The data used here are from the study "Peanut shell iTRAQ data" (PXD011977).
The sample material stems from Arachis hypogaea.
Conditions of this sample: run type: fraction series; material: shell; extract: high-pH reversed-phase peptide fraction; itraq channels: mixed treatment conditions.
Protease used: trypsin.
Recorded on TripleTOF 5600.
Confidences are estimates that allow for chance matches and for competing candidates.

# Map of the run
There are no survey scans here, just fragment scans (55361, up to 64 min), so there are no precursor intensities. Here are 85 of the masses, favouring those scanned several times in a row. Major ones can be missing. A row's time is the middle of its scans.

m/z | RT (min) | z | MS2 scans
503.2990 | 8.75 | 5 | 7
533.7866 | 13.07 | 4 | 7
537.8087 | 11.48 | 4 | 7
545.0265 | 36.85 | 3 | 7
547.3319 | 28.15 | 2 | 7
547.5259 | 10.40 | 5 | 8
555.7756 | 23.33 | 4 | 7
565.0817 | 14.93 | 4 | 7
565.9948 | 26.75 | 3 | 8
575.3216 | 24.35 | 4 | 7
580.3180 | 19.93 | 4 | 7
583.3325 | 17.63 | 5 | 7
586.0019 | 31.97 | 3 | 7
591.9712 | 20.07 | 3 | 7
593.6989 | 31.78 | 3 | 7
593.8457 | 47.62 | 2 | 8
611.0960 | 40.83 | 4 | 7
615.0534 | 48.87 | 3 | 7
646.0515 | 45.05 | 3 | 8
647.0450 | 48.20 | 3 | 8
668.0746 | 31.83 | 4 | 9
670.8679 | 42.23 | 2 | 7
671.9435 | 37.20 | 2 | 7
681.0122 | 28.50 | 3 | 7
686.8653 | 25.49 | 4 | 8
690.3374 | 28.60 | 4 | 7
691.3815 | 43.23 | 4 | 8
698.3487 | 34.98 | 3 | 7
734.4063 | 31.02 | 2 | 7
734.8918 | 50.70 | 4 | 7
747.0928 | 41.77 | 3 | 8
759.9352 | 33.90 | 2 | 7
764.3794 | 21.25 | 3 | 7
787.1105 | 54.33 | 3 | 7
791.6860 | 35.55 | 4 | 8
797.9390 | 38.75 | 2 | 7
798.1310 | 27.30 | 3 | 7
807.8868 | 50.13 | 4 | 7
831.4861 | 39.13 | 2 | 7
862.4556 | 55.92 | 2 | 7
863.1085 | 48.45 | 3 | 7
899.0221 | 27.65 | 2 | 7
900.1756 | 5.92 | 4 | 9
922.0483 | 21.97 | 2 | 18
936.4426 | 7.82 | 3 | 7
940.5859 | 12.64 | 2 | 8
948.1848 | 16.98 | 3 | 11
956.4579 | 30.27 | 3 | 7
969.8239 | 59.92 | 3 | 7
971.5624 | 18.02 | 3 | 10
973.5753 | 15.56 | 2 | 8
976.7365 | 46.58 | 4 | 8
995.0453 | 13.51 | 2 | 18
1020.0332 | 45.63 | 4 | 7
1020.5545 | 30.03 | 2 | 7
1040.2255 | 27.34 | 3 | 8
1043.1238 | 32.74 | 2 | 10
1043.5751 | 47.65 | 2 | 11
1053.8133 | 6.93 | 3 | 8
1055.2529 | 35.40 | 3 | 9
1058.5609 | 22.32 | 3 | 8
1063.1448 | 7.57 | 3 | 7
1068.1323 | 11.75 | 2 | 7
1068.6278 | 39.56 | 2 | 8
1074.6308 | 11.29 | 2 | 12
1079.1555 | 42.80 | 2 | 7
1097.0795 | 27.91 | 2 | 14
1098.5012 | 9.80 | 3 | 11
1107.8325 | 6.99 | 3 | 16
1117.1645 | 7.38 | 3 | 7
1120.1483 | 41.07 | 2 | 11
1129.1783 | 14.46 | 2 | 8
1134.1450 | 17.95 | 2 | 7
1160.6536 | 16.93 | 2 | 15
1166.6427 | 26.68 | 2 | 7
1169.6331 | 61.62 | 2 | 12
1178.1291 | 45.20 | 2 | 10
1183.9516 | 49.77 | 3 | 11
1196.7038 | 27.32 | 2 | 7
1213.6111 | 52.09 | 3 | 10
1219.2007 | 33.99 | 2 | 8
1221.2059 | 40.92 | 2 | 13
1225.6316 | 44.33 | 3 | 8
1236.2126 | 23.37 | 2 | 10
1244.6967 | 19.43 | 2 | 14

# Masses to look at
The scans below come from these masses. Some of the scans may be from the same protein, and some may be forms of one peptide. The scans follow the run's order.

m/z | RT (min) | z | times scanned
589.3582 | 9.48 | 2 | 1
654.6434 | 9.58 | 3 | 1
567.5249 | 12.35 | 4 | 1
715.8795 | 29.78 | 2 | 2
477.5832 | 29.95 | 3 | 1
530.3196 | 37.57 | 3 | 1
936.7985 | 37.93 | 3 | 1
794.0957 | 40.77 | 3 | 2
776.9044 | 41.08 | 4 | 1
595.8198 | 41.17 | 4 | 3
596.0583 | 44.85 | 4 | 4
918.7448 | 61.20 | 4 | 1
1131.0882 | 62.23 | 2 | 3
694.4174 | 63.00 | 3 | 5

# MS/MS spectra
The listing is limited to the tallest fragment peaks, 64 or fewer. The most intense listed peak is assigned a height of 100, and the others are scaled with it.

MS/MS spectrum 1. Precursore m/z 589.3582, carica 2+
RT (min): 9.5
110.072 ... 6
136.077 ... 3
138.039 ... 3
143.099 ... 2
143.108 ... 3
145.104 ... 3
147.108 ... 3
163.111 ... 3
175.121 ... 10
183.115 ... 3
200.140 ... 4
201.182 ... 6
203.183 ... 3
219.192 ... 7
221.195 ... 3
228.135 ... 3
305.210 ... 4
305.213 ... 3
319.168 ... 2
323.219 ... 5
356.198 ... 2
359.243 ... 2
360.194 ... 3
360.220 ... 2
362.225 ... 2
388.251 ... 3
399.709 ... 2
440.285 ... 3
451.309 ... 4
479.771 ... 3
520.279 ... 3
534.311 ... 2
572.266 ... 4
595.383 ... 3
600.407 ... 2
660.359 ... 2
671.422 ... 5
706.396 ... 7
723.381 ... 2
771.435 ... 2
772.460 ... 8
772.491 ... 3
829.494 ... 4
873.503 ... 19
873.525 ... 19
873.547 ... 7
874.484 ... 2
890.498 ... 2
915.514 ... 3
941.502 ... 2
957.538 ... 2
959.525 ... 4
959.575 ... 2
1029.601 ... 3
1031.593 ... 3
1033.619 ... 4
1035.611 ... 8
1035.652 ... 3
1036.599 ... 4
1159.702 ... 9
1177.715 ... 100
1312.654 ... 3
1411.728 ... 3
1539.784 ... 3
Matched peaks: 175.121 -> y1, 305.213 -> intact tag, 359.243 -> y3, 671.422 -> y6, 706.396 -> b4, 772.460 -> y7, 873.503 -> b6-NH3
Proposed peptide: [iTRAQ8plex]-TTAQIALR
Confidence: very likely, 90%

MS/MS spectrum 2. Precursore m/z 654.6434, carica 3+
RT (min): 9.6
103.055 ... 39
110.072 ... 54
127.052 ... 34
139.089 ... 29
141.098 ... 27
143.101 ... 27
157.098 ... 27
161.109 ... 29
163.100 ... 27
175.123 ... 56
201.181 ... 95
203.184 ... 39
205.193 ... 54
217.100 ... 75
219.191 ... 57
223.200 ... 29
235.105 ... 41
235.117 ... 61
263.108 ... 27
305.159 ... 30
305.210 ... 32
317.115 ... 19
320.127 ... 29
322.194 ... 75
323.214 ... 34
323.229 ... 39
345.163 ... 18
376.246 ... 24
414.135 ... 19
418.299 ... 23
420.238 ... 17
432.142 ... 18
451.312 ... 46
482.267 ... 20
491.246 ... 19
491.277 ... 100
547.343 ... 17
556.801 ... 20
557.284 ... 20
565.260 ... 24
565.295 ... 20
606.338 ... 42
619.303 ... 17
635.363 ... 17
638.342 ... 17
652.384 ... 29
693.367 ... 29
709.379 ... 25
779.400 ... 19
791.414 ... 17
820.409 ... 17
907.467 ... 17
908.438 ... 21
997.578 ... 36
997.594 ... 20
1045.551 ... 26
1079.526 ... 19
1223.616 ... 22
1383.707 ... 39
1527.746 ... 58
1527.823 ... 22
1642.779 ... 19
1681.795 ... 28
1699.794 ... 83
Matched peaks: 235.105 -> a2, 263.108 -> b2, 305.159 -> y2-NH3, 305.210 -> intact tag, 320.127 -> b3, 556.801 -> y6^2, 606.338 -> y7^2, 791.414 -> int(DK[iTRAQ8plex]NE), 997.578 -> y5, 1383.707 -> y9, 1527.746 -> y11, 1642.779 -> y12, 1681.795 -> y13-H2O, 1699.794 -> y13
Proposed peptide: FDGDGSGDVDK[iTRAQ8plex]NEFR
Confidence: near certain, 99%

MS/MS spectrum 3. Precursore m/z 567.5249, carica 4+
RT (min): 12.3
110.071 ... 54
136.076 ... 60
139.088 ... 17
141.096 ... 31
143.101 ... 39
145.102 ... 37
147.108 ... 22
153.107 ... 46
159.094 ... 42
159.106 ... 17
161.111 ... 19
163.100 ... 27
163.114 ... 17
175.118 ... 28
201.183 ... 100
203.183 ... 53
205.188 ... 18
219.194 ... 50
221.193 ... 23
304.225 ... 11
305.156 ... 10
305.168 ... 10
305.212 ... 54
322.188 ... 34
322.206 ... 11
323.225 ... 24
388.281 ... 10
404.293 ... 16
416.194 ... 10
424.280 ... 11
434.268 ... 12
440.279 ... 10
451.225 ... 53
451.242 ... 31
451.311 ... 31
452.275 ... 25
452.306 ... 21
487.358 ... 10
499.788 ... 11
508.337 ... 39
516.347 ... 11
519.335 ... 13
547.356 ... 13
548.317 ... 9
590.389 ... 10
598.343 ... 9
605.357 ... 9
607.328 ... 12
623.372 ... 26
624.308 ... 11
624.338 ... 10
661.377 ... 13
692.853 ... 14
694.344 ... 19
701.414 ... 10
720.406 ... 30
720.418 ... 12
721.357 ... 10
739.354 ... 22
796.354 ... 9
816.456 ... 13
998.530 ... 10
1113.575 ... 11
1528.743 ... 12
Matched peaks: 175.118 -> y1, 305.156 -> y2-NH3, 305.212 -> intact tag, 322.188 -> y2, 424.280 -> a1, 451.225 -> y3, 452.275 -> b1, 499.788 -> y5^2, 624.338 -> b3, 692.853 -> y9^2, 721.357 -> b4-H2O, 739.354 -> b4, 1113.575 -> y6, 1528.743 -> y11
Proposed peptide: [iTRAQ8plex]-FDGDGSGDVDK[iTRAQ8plex]N[Deamidated]EFR
Confidence: near certain, 99%

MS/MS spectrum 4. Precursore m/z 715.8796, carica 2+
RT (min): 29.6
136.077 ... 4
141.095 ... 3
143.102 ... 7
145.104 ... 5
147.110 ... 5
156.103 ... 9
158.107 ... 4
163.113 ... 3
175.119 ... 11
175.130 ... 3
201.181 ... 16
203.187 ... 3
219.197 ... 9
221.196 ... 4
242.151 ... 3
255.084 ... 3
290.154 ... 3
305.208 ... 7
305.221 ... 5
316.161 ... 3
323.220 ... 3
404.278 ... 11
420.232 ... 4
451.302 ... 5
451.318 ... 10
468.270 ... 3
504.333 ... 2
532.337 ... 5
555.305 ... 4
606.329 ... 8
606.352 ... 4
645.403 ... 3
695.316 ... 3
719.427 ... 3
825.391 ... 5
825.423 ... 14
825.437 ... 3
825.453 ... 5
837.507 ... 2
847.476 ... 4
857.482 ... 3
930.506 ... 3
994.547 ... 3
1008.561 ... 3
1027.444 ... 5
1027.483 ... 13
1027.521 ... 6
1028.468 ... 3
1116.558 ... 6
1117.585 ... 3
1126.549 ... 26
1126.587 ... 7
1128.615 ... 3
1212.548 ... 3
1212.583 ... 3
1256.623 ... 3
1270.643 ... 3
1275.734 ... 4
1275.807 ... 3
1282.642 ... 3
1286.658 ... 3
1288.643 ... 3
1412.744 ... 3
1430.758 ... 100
Matched peaks: 175.119 -> y1, 404.278 -> b1, 606.329 -> b3, 695.316 -> y5-NH3, 719.427 -> b4, 825.423 -> y6, 847.476 -> b5, 994.547 -> b6, 1027.483 -> y8, 1256.623 -> b8, 1430.758 -> parent
Proposed peptide: [iTRAQ8plex]-VSDIQFFDR
Confidence: near certain, 99%

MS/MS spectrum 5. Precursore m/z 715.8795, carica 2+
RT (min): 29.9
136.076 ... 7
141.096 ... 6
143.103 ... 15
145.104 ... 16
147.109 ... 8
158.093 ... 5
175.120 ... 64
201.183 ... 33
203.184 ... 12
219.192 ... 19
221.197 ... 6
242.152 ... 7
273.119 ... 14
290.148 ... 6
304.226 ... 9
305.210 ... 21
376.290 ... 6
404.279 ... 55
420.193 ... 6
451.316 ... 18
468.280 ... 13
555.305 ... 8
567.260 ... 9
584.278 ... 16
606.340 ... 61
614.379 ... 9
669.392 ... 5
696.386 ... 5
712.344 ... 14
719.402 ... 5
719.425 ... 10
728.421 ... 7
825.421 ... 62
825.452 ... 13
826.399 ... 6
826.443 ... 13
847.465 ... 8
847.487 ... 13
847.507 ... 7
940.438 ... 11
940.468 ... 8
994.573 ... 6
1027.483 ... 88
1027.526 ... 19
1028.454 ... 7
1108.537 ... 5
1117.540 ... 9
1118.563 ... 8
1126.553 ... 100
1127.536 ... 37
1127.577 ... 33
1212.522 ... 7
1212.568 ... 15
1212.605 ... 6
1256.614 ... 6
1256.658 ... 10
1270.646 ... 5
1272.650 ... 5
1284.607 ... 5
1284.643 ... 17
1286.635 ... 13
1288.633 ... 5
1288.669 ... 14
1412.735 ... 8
The same precursor as scan 4 and at about the same time. Shared peaks include scan 4's b1, b3, b4, b5, y1, y6 and y8.
Matched peaks: 158.093 -> y1-NH3, 175.120 -> y1, 242.152 -> int(IQ), 273.119 -> y2-NH3, 290.148 -> y2, 376.290 -> a1, 404.279 -> b1, 420.193 -> y3-NH3, 567.260 -> y4-NH3, 584.278 -> y4, 606.340 -> b3, 712.344 -> y5, 719.425 -> b4, 825.421 -> y6, 847.487 -> b5, 940.438 -> y7, 1027.483 -> y8, 1256.658 -> b8
Proposed peptide: [iTRAQ8plex]-VSDIQFFDR
Confidence: near certain, 99%

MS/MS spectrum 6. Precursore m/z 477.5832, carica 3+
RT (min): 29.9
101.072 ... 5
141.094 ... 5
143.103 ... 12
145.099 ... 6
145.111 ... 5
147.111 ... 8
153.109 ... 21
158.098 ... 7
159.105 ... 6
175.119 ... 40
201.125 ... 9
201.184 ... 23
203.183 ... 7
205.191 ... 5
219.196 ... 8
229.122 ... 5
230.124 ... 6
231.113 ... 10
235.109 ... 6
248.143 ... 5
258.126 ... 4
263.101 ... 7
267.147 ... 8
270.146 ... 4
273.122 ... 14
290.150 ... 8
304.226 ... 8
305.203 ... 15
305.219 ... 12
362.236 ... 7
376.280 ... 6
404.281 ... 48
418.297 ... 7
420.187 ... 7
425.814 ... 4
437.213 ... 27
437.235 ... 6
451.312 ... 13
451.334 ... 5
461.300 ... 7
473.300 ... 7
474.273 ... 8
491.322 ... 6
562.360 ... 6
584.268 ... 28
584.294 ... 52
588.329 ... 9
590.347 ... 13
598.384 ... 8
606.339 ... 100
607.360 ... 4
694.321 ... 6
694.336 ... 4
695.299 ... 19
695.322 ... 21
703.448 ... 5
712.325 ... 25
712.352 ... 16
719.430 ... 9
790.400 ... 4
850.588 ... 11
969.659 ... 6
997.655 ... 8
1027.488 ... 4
Same neutral mass as scan 5, in a different charge state and at about the same time. The peaks in common include that scan's b1, b3, b4, y1, y2, y5 and y8.
Matched peaks: 101.072 -> imm Q, 175.119 -> y1, 273.122 -> y2-NH3, 290.150 -> y2, 376.280 -> a1, 404.281 -> b1, 420.187 -> y3-NH3, 437.213 -> y3, 473.300 -> b2-H2O, 491.322 -> b2, 584.294 -> y4, 588.329 -> b3-H2O, 606.339 -> b3, 694.336 -> y5-H2O, 695.322 -> y5-NH3, 712.352 -> y5, 719.430 -> b4, 1027.488 -> y8
Proposed peptide: [iTRAQ8plex]-VSDIQFFDR
Confidence: near certain, 99%

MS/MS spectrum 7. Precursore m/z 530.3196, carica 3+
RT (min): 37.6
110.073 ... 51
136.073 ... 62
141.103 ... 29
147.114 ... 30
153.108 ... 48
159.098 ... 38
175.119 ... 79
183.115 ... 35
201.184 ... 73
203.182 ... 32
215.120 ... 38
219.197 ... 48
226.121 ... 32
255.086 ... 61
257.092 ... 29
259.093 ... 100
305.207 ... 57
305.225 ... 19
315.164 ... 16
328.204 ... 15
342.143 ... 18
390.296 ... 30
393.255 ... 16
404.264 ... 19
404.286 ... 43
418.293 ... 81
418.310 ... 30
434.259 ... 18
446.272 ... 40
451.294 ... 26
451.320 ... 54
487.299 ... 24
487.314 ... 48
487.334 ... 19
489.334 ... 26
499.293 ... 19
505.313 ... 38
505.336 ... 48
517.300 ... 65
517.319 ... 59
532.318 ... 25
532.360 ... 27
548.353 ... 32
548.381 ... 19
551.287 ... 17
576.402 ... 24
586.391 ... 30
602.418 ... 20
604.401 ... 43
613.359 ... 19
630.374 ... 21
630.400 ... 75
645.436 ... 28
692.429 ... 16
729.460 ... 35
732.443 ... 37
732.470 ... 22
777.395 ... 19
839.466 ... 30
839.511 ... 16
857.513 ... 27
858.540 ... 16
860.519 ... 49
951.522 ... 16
Matched peaks: 175.119 -> y1, 315.164 -> int(SVQ), 328.204 -> y3-NH3, 390.296 -> a1, 418.293 -> b1, 446.272 -> y4, 487.314 -> b2-H2O, 499.293 -> y5-H2O, 505.336 -> b2, 517.300 -> y5, 576.402 -> a3, 586.391 -> b3-H2O, 604.401 -> b3, 613.359 -> y6-NH3, 630.400 -> y6, 729.460 -> y7, 732.443 -> b4, 839.511 -> y8-H2O, 857.513 -> y8, 860.519 -> b5
Proposed peptide: [iTRAQ8plex]-LSVQQVIATAVR
Confidence: near certain, 99%

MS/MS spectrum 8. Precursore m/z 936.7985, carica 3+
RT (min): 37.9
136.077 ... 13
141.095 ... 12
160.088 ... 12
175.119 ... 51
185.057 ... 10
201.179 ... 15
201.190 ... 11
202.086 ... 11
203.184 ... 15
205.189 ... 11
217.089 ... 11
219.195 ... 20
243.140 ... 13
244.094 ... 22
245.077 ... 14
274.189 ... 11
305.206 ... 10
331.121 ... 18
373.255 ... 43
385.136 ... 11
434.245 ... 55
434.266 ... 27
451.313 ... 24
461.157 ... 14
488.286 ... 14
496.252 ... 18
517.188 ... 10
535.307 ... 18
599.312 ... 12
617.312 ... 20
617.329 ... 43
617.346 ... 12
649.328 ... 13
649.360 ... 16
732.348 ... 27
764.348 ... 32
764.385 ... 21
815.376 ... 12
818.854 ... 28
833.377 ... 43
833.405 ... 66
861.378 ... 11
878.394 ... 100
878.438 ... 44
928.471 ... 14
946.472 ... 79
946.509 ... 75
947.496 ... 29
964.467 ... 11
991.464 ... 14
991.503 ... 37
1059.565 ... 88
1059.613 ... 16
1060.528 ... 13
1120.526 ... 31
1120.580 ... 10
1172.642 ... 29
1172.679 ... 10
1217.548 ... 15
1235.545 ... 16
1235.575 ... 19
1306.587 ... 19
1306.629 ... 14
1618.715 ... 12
Matched peaks: 175.119 -> y1, 244.094 -> int(NE), 245.077 -> int(ED), 274.189 -> y2, 373.255 -> y3, 488.286 -> y4, 535.307 -> b2, 599.312 -> y5-H2O, 617.329 -> y5, 732.348 -> y6, 764.385 -> b4, 815.376 -> y7-H2O, 833.405 -> y7, 861.378 -> b5-NH3, 928.471 -> y8-H2O, 946.472 -> y8, 991.503 -> b6, 1059.565 -> y9, 1120.526 -> b7, 1172.642 -> y10, 1217.548 -> b8-H2O, 1235.575 -> b8, 1306.587 -> b9, 1618.715 -> b12-H2O
Proposed peptide: [iTRAQ8plex]-ETNDNLEDASNELILTDEDVVR
Confidence: near certain, 99%

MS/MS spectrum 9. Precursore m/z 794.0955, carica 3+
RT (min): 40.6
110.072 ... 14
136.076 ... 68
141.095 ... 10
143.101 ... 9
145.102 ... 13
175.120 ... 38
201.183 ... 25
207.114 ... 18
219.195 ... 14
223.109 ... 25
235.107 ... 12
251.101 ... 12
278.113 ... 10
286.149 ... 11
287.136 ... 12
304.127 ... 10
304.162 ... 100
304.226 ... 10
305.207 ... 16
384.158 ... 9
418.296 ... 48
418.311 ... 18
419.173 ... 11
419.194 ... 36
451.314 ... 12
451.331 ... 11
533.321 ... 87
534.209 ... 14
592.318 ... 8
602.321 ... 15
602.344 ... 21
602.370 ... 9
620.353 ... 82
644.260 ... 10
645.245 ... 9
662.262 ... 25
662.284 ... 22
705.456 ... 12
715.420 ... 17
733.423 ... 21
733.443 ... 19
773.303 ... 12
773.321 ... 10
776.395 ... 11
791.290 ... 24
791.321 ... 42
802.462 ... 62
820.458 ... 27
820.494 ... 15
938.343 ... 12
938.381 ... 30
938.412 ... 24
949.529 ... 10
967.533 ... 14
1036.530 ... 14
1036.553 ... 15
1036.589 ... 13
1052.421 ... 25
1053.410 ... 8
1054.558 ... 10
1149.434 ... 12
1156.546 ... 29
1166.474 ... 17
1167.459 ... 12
Matched peaks: 110.072 -> imm H, 451.314 -> y1, 602.321 -> y12^3, 776.395 -> b5, 1156.546 -> b8
Proposed peptide: [iTRAQ8plex]-AAEEAHQDLLVWFDK[iTRAQ8plex]
Confidence: toss-up, 55%
Alternative assignments: [iTRAQ8plex]-IVDTSFSWEEILM[Oxidation]GK[iTRAQ8plex] as its M+1 isotope (long shot, 20%); other (long shot, 25%)

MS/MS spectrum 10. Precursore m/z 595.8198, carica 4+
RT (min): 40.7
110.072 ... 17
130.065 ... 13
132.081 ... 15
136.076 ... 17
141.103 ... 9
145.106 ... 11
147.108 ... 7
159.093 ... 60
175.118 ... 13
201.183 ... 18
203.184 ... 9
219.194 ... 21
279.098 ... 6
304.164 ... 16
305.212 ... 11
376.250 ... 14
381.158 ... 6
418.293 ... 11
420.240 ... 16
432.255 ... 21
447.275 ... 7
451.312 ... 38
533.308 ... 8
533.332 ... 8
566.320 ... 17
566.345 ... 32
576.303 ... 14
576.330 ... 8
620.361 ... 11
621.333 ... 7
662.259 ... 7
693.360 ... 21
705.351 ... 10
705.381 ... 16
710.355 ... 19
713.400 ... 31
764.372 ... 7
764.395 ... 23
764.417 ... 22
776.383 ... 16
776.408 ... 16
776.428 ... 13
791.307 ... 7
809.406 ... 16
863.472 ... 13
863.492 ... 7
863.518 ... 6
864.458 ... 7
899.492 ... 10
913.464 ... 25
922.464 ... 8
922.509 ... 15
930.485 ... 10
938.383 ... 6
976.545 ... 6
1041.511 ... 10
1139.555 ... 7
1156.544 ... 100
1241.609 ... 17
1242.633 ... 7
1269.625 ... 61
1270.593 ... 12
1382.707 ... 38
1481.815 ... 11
Matched peaks: 110.072 -> imm H, 159.093 -> imm W, 305.212 -> intact tag, 376.250 -> b1, 451.312 -> y1, 566.345 -> y2, 576.330 -> b3, 705.381 -> b4, 713.400 -> y3, 776.408 -> b5, 899.492 -> y4, 913.464 -> b6, 1041.511 -> b7, 1156.544 -> b8, 1269.625 -> b9, 1382.707 -> b10, 1481.815 -> b11
Proposed peptide: [iTRAQ8plex]-AAEEAHQDLLVWFDK[iTRAQ8plex]
Confidence: near certain, 99%

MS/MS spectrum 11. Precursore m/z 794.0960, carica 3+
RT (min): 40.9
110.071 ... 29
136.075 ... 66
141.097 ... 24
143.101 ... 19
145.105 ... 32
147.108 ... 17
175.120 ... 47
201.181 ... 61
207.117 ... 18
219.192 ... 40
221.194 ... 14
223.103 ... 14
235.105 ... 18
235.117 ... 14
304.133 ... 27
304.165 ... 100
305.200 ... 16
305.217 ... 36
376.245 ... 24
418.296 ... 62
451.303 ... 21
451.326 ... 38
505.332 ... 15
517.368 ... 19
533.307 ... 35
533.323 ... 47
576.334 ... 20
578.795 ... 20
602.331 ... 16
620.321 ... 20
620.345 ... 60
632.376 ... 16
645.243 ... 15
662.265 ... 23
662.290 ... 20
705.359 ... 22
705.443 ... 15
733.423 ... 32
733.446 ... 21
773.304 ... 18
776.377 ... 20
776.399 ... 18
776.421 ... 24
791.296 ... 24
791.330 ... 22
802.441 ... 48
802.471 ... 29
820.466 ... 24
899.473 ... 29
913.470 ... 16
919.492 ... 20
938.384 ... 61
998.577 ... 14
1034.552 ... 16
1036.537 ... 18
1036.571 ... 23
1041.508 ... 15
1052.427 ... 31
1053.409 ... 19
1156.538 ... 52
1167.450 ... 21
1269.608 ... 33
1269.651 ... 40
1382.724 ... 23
Same neutral mass as scan 10, at another charge and at about the same time. Recurring here: that scan's b1, b3, b5, b6, b7, b8, b9 and b10.
Matched peaks: 110.071 -> imm H, 376.245 -> b1, 451.326 -> y1, 576.334 -> b3, 705.359 -> b4, 776.399 -> b5, 899.473 -> b13-NH3^2, 913.470 -> b6, 998.577 -> y5, 1041.508 -> b7, 1156.538 -> b8, 1269.651 -> b9, 1382.724 -> b10
Proposed peptide: [iTRAQ8plex]-AAEEAHQDLLVWFDK[iTRAQ8plex]
Confidence: near certain, 99%

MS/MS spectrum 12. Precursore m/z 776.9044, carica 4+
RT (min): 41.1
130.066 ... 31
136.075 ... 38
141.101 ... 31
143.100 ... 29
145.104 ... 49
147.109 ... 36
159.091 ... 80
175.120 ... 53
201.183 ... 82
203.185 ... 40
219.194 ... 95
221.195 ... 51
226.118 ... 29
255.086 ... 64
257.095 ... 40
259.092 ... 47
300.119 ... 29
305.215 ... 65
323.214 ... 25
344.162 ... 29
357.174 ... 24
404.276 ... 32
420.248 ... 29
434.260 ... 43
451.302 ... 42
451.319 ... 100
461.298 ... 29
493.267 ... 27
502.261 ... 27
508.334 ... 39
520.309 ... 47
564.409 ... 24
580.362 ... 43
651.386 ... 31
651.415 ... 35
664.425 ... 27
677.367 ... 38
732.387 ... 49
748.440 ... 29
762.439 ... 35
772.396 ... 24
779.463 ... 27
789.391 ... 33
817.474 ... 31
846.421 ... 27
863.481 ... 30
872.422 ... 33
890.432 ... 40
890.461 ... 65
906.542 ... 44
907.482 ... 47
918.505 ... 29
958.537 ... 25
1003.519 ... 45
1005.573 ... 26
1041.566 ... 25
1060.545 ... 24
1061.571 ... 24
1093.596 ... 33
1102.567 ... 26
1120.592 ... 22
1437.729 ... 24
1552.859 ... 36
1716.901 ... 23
Matched peaks: 159.091 -> imm W, 305.215 -> intact tag, 451.319 -> y1, 520.309 -> b2, 580.362 -> y2, 651.386 -> y3, 732.387 -> b4, 762.439 -> y4-NH3, 772.396 -> parent-H2O^4, 779.463 -> y4, 789.391 -> b5, 890.461 -> b6, 1003.519 -> b7, 1060.545 -> b8, 1093.596 -> y6
Proposed peptide: [iTRAQ8plex]-TNPDGTIGVTVSFTESTWQQAEK[iTRAQ8plex]
Confidence: near certain, 99%

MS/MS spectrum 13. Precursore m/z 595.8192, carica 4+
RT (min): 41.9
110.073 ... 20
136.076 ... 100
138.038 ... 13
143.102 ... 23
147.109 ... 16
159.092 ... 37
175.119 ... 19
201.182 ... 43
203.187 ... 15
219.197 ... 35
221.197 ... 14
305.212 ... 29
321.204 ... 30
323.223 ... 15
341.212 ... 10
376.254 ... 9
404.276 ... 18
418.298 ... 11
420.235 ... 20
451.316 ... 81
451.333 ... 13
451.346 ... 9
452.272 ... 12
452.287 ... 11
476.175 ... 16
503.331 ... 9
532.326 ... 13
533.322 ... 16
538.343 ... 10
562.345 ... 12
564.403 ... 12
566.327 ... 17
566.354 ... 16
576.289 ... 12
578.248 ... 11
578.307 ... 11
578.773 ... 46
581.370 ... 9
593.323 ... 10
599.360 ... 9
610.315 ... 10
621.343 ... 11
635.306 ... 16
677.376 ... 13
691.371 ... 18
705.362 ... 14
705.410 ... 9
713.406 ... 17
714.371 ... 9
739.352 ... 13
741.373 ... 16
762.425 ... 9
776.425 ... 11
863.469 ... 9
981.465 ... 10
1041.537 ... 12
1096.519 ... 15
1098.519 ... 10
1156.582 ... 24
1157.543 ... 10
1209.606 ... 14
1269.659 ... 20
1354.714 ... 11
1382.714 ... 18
Same precursor as scan 10. Shared peaks include scan 10's b1, b5, b10, y1, y2 and y3.
Matched peaks: 110.073 -> imm H, 159.092 -> imm W, 305.212 -> intact tag, 376.254 -> b1, 451.316 -> y1, 566.354 -> y2, 578.773 -> b8^2, 677.376 -> a4, 705.362 -> b4, 713.406 -> y3, 776.425 -> b5, 1041.537 -> b7, 1269.659 -> b9, 1382.714 -> b10
Proposed peptide: [iTRAQ8plex]-AAEEAHQDLLVWFDK[iTRAQ8plex]
Confidence: near certain, 99%

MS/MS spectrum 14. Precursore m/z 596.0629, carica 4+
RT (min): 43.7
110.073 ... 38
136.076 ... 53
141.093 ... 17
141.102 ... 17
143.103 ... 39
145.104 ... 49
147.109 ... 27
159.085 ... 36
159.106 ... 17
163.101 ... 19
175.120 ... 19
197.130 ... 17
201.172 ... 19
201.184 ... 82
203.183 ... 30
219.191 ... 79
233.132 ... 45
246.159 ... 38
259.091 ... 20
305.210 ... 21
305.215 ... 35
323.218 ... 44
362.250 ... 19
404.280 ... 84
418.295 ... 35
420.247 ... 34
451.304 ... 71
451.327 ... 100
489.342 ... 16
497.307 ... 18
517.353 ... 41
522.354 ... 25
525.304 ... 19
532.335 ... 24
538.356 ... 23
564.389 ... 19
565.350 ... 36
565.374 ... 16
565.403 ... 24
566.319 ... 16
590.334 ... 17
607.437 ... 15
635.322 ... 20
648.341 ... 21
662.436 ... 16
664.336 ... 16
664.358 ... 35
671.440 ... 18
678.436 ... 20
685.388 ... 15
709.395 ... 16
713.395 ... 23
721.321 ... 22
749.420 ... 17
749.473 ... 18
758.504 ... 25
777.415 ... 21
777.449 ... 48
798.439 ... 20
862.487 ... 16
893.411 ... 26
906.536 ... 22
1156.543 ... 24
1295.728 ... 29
Matched peaks: no assignments
Proposed peptide: not identified

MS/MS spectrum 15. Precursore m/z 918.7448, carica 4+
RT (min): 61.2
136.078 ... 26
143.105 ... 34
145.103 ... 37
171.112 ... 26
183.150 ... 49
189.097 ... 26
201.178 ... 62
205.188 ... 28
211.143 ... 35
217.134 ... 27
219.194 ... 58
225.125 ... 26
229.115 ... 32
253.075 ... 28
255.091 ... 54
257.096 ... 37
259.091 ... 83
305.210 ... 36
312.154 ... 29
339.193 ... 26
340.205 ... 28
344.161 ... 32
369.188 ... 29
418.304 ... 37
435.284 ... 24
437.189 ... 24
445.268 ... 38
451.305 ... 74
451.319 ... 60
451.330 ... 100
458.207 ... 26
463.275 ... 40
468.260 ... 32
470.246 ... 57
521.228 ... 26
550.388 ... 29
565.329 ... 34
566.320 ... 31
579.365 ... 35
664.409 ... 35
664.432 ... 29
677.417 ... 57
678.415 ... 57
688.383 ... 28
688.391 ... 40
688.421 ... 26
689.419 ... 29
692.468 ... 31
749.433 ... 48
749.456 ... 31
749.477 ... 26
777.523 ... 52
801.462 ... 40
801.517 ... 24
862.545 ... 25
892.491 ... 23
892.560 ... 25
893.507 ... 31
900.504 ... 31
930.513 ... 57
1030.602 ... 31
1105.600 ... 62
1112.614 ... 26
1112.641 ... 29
Matched peaks: 418.304 -> b1, 451.319 -> y1, 565.329 -> b2, 678.415 -> b3, 692.468 -> y3, 749.456 -> b4, 862.545 -> b5, 892.560 -> y5, 1030.602 -> b7-H2O
Proposed peptide: [iTRAQ8plex]-IM[Oxidation]LAIADGLGSFPIQMVLEDDDNSLLQK[iTRAQ8plex] as its M+1 isotope
Confidence: toss-up, 55%
Alternative assignments: [iTRAQ8plex]-IM[Oxidation]LAIADGLGSFPIQMVLEDDDN[Deamidated]SLLQK[iTRAQ8plex] (long shot, 10%); other (long shot, 35%)

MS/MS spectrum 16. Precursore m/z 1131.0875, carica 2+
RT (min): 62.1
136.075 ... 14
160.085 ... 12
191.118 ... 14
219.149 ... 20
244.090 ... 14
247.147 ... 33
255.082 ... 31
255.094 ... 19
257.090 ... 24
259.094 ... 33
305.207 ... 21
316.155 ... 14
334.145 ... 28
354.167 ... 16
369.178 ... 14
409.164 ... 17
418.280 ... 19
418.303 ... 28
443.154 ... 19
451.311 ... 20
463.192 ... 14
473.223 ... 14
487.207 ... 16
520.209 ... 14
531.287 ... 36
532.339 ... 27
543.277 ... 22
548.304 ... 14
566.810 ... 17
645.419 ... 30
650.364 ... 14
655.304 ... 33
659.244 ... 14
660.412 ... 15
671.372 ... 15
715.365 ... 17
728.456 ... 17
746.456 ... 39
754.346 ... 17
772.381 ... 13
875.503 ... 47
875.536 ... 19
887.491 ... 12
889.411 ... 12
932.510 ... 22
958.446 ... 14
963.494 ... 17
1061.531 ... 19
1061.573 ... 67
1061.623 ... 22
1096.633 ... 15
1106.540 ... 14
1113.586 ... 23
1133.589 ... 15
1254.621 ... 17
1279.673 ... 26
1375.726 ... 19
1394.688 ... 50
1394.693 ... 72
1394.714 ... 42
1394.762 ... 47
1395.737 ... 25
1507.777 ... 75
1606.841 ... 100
Matched peaks: no assignments
Proposed peptide: not identified

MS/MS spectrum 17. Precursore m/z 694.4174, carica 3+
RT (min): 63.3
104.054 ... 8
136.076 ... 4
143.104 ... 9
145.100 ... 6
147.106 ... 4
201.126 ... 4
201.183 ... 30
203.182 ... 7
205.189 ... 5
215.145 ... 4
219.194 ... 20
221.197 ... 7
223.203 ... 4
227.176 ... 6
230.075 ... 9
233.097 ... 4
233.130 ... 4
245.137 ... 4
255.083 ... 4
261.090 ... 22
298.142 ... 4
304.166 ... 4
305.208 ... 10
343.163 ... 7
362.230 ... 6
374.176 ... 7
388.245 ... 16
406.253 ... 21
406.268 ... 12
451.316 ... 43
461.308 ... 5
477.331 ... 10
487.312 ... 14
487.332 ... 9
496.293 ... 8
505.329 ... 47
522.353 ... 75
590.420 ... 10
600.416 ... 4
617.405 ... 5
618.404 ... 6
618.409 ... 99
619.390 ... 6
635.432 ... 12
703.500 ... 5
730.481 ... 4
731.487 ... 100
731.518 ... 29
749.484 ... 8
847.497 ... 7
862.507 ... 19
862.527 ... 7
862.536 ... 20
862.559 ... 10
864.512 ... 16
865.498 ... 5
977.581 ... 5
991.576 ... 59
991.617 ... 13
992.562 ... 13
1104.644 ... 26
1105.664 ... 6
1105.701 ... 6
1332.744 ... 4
Matched peaks: no assignments
Proposed peptide: no confident match

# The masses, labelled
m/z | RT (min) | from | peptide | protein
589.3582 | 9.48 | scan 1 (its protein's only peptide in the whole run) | [iTRAQ8plex]-TTAQIALR | NADP-dependent oxidoreductase domain-containing protein (A0A445A8S3) (rests on one peptide)
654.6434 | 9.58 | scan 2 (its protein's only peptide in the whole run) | FDGDGSGDVDK[iTRAQ8plex]NEFR | EF-hand domain-containing protein (A0A445EUE7) (rests on one peptide)
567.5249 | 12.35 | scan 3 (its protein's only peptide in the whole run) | [iTRAQ8plex]-FDGDGSGDVDK[iTRAQ8plex]N[Deamidated]EFR | EF-hand domain-containing protein (A0A445EUE7) (rests on one peptide)
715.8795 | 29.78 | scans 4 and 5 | [iTRAQ8plex]-VSDIQFFDR | Uncharacterized protein (A0A444Y8H9)
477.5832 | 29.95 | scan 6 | [iTRAQ8plex]-VSDIQFFDR | Uncharacterized protein (A0A444Y8H9)
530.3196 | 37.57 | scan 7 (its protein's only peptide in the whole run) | [iTRAQ8plex]-LSVQQVIATAVR | Protein EXORDIUM-like (A0A444XQ16) (rests on one peptide)
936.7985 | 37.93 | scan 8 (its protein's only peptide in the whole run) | [iTRAQ8plex]-ETNDNLEDASNELILTDEDVVR | Putative prefoldin subunit (A0A6B9VAJ4) (rests on one peptide)
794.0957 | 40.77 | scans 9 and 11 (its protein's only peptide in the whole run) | [iTRAQ8plex]-AAEEAHQDLLVWFDK[iTRAQ8plex] | Dienelactone hydrolase domain-containing protein (A0A445ELL1) (rests on one peptide)
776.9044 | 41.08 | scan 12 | [iTRAQ8plex]-TNPDGTIGVTVSFTESTWQQAEK[iTRAQ8plex] | Uncharacterized protein (A0A444Y8H9)
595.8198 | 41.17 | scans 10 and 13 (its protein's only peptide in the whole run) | [iTRAQ8plex]-AAEEAHQDLLVWFDK[iTRAQ8plex] | Dienelactone hydrolase domain-containing protein (A0A445ELL1) (rests on one peptide)
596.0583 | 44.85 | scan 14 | unknown | -
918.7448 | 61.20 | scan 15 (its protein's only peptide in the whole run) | [iTRAQ8plex]-IM[Oxidation]LAIADGLGSFPIQMVLEDDDNSLLQK[iTRAQ8plex] as its M+1 isotope (uncertain) | EF-hand domain-containing protein (A0A445EUE7), if the peptide is right (rests on one peptide)
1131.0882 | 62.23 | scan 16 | unknown | -
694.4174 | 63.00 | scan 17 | unknown | -

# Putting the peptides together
- Scans 4, 5, 6 and 12: 2 peptides of Uncharacterized protein (Ahy_B08g094224, A0A444Y8H9). These scans cover residues 596-604 and 655-677 of its 1308 residues.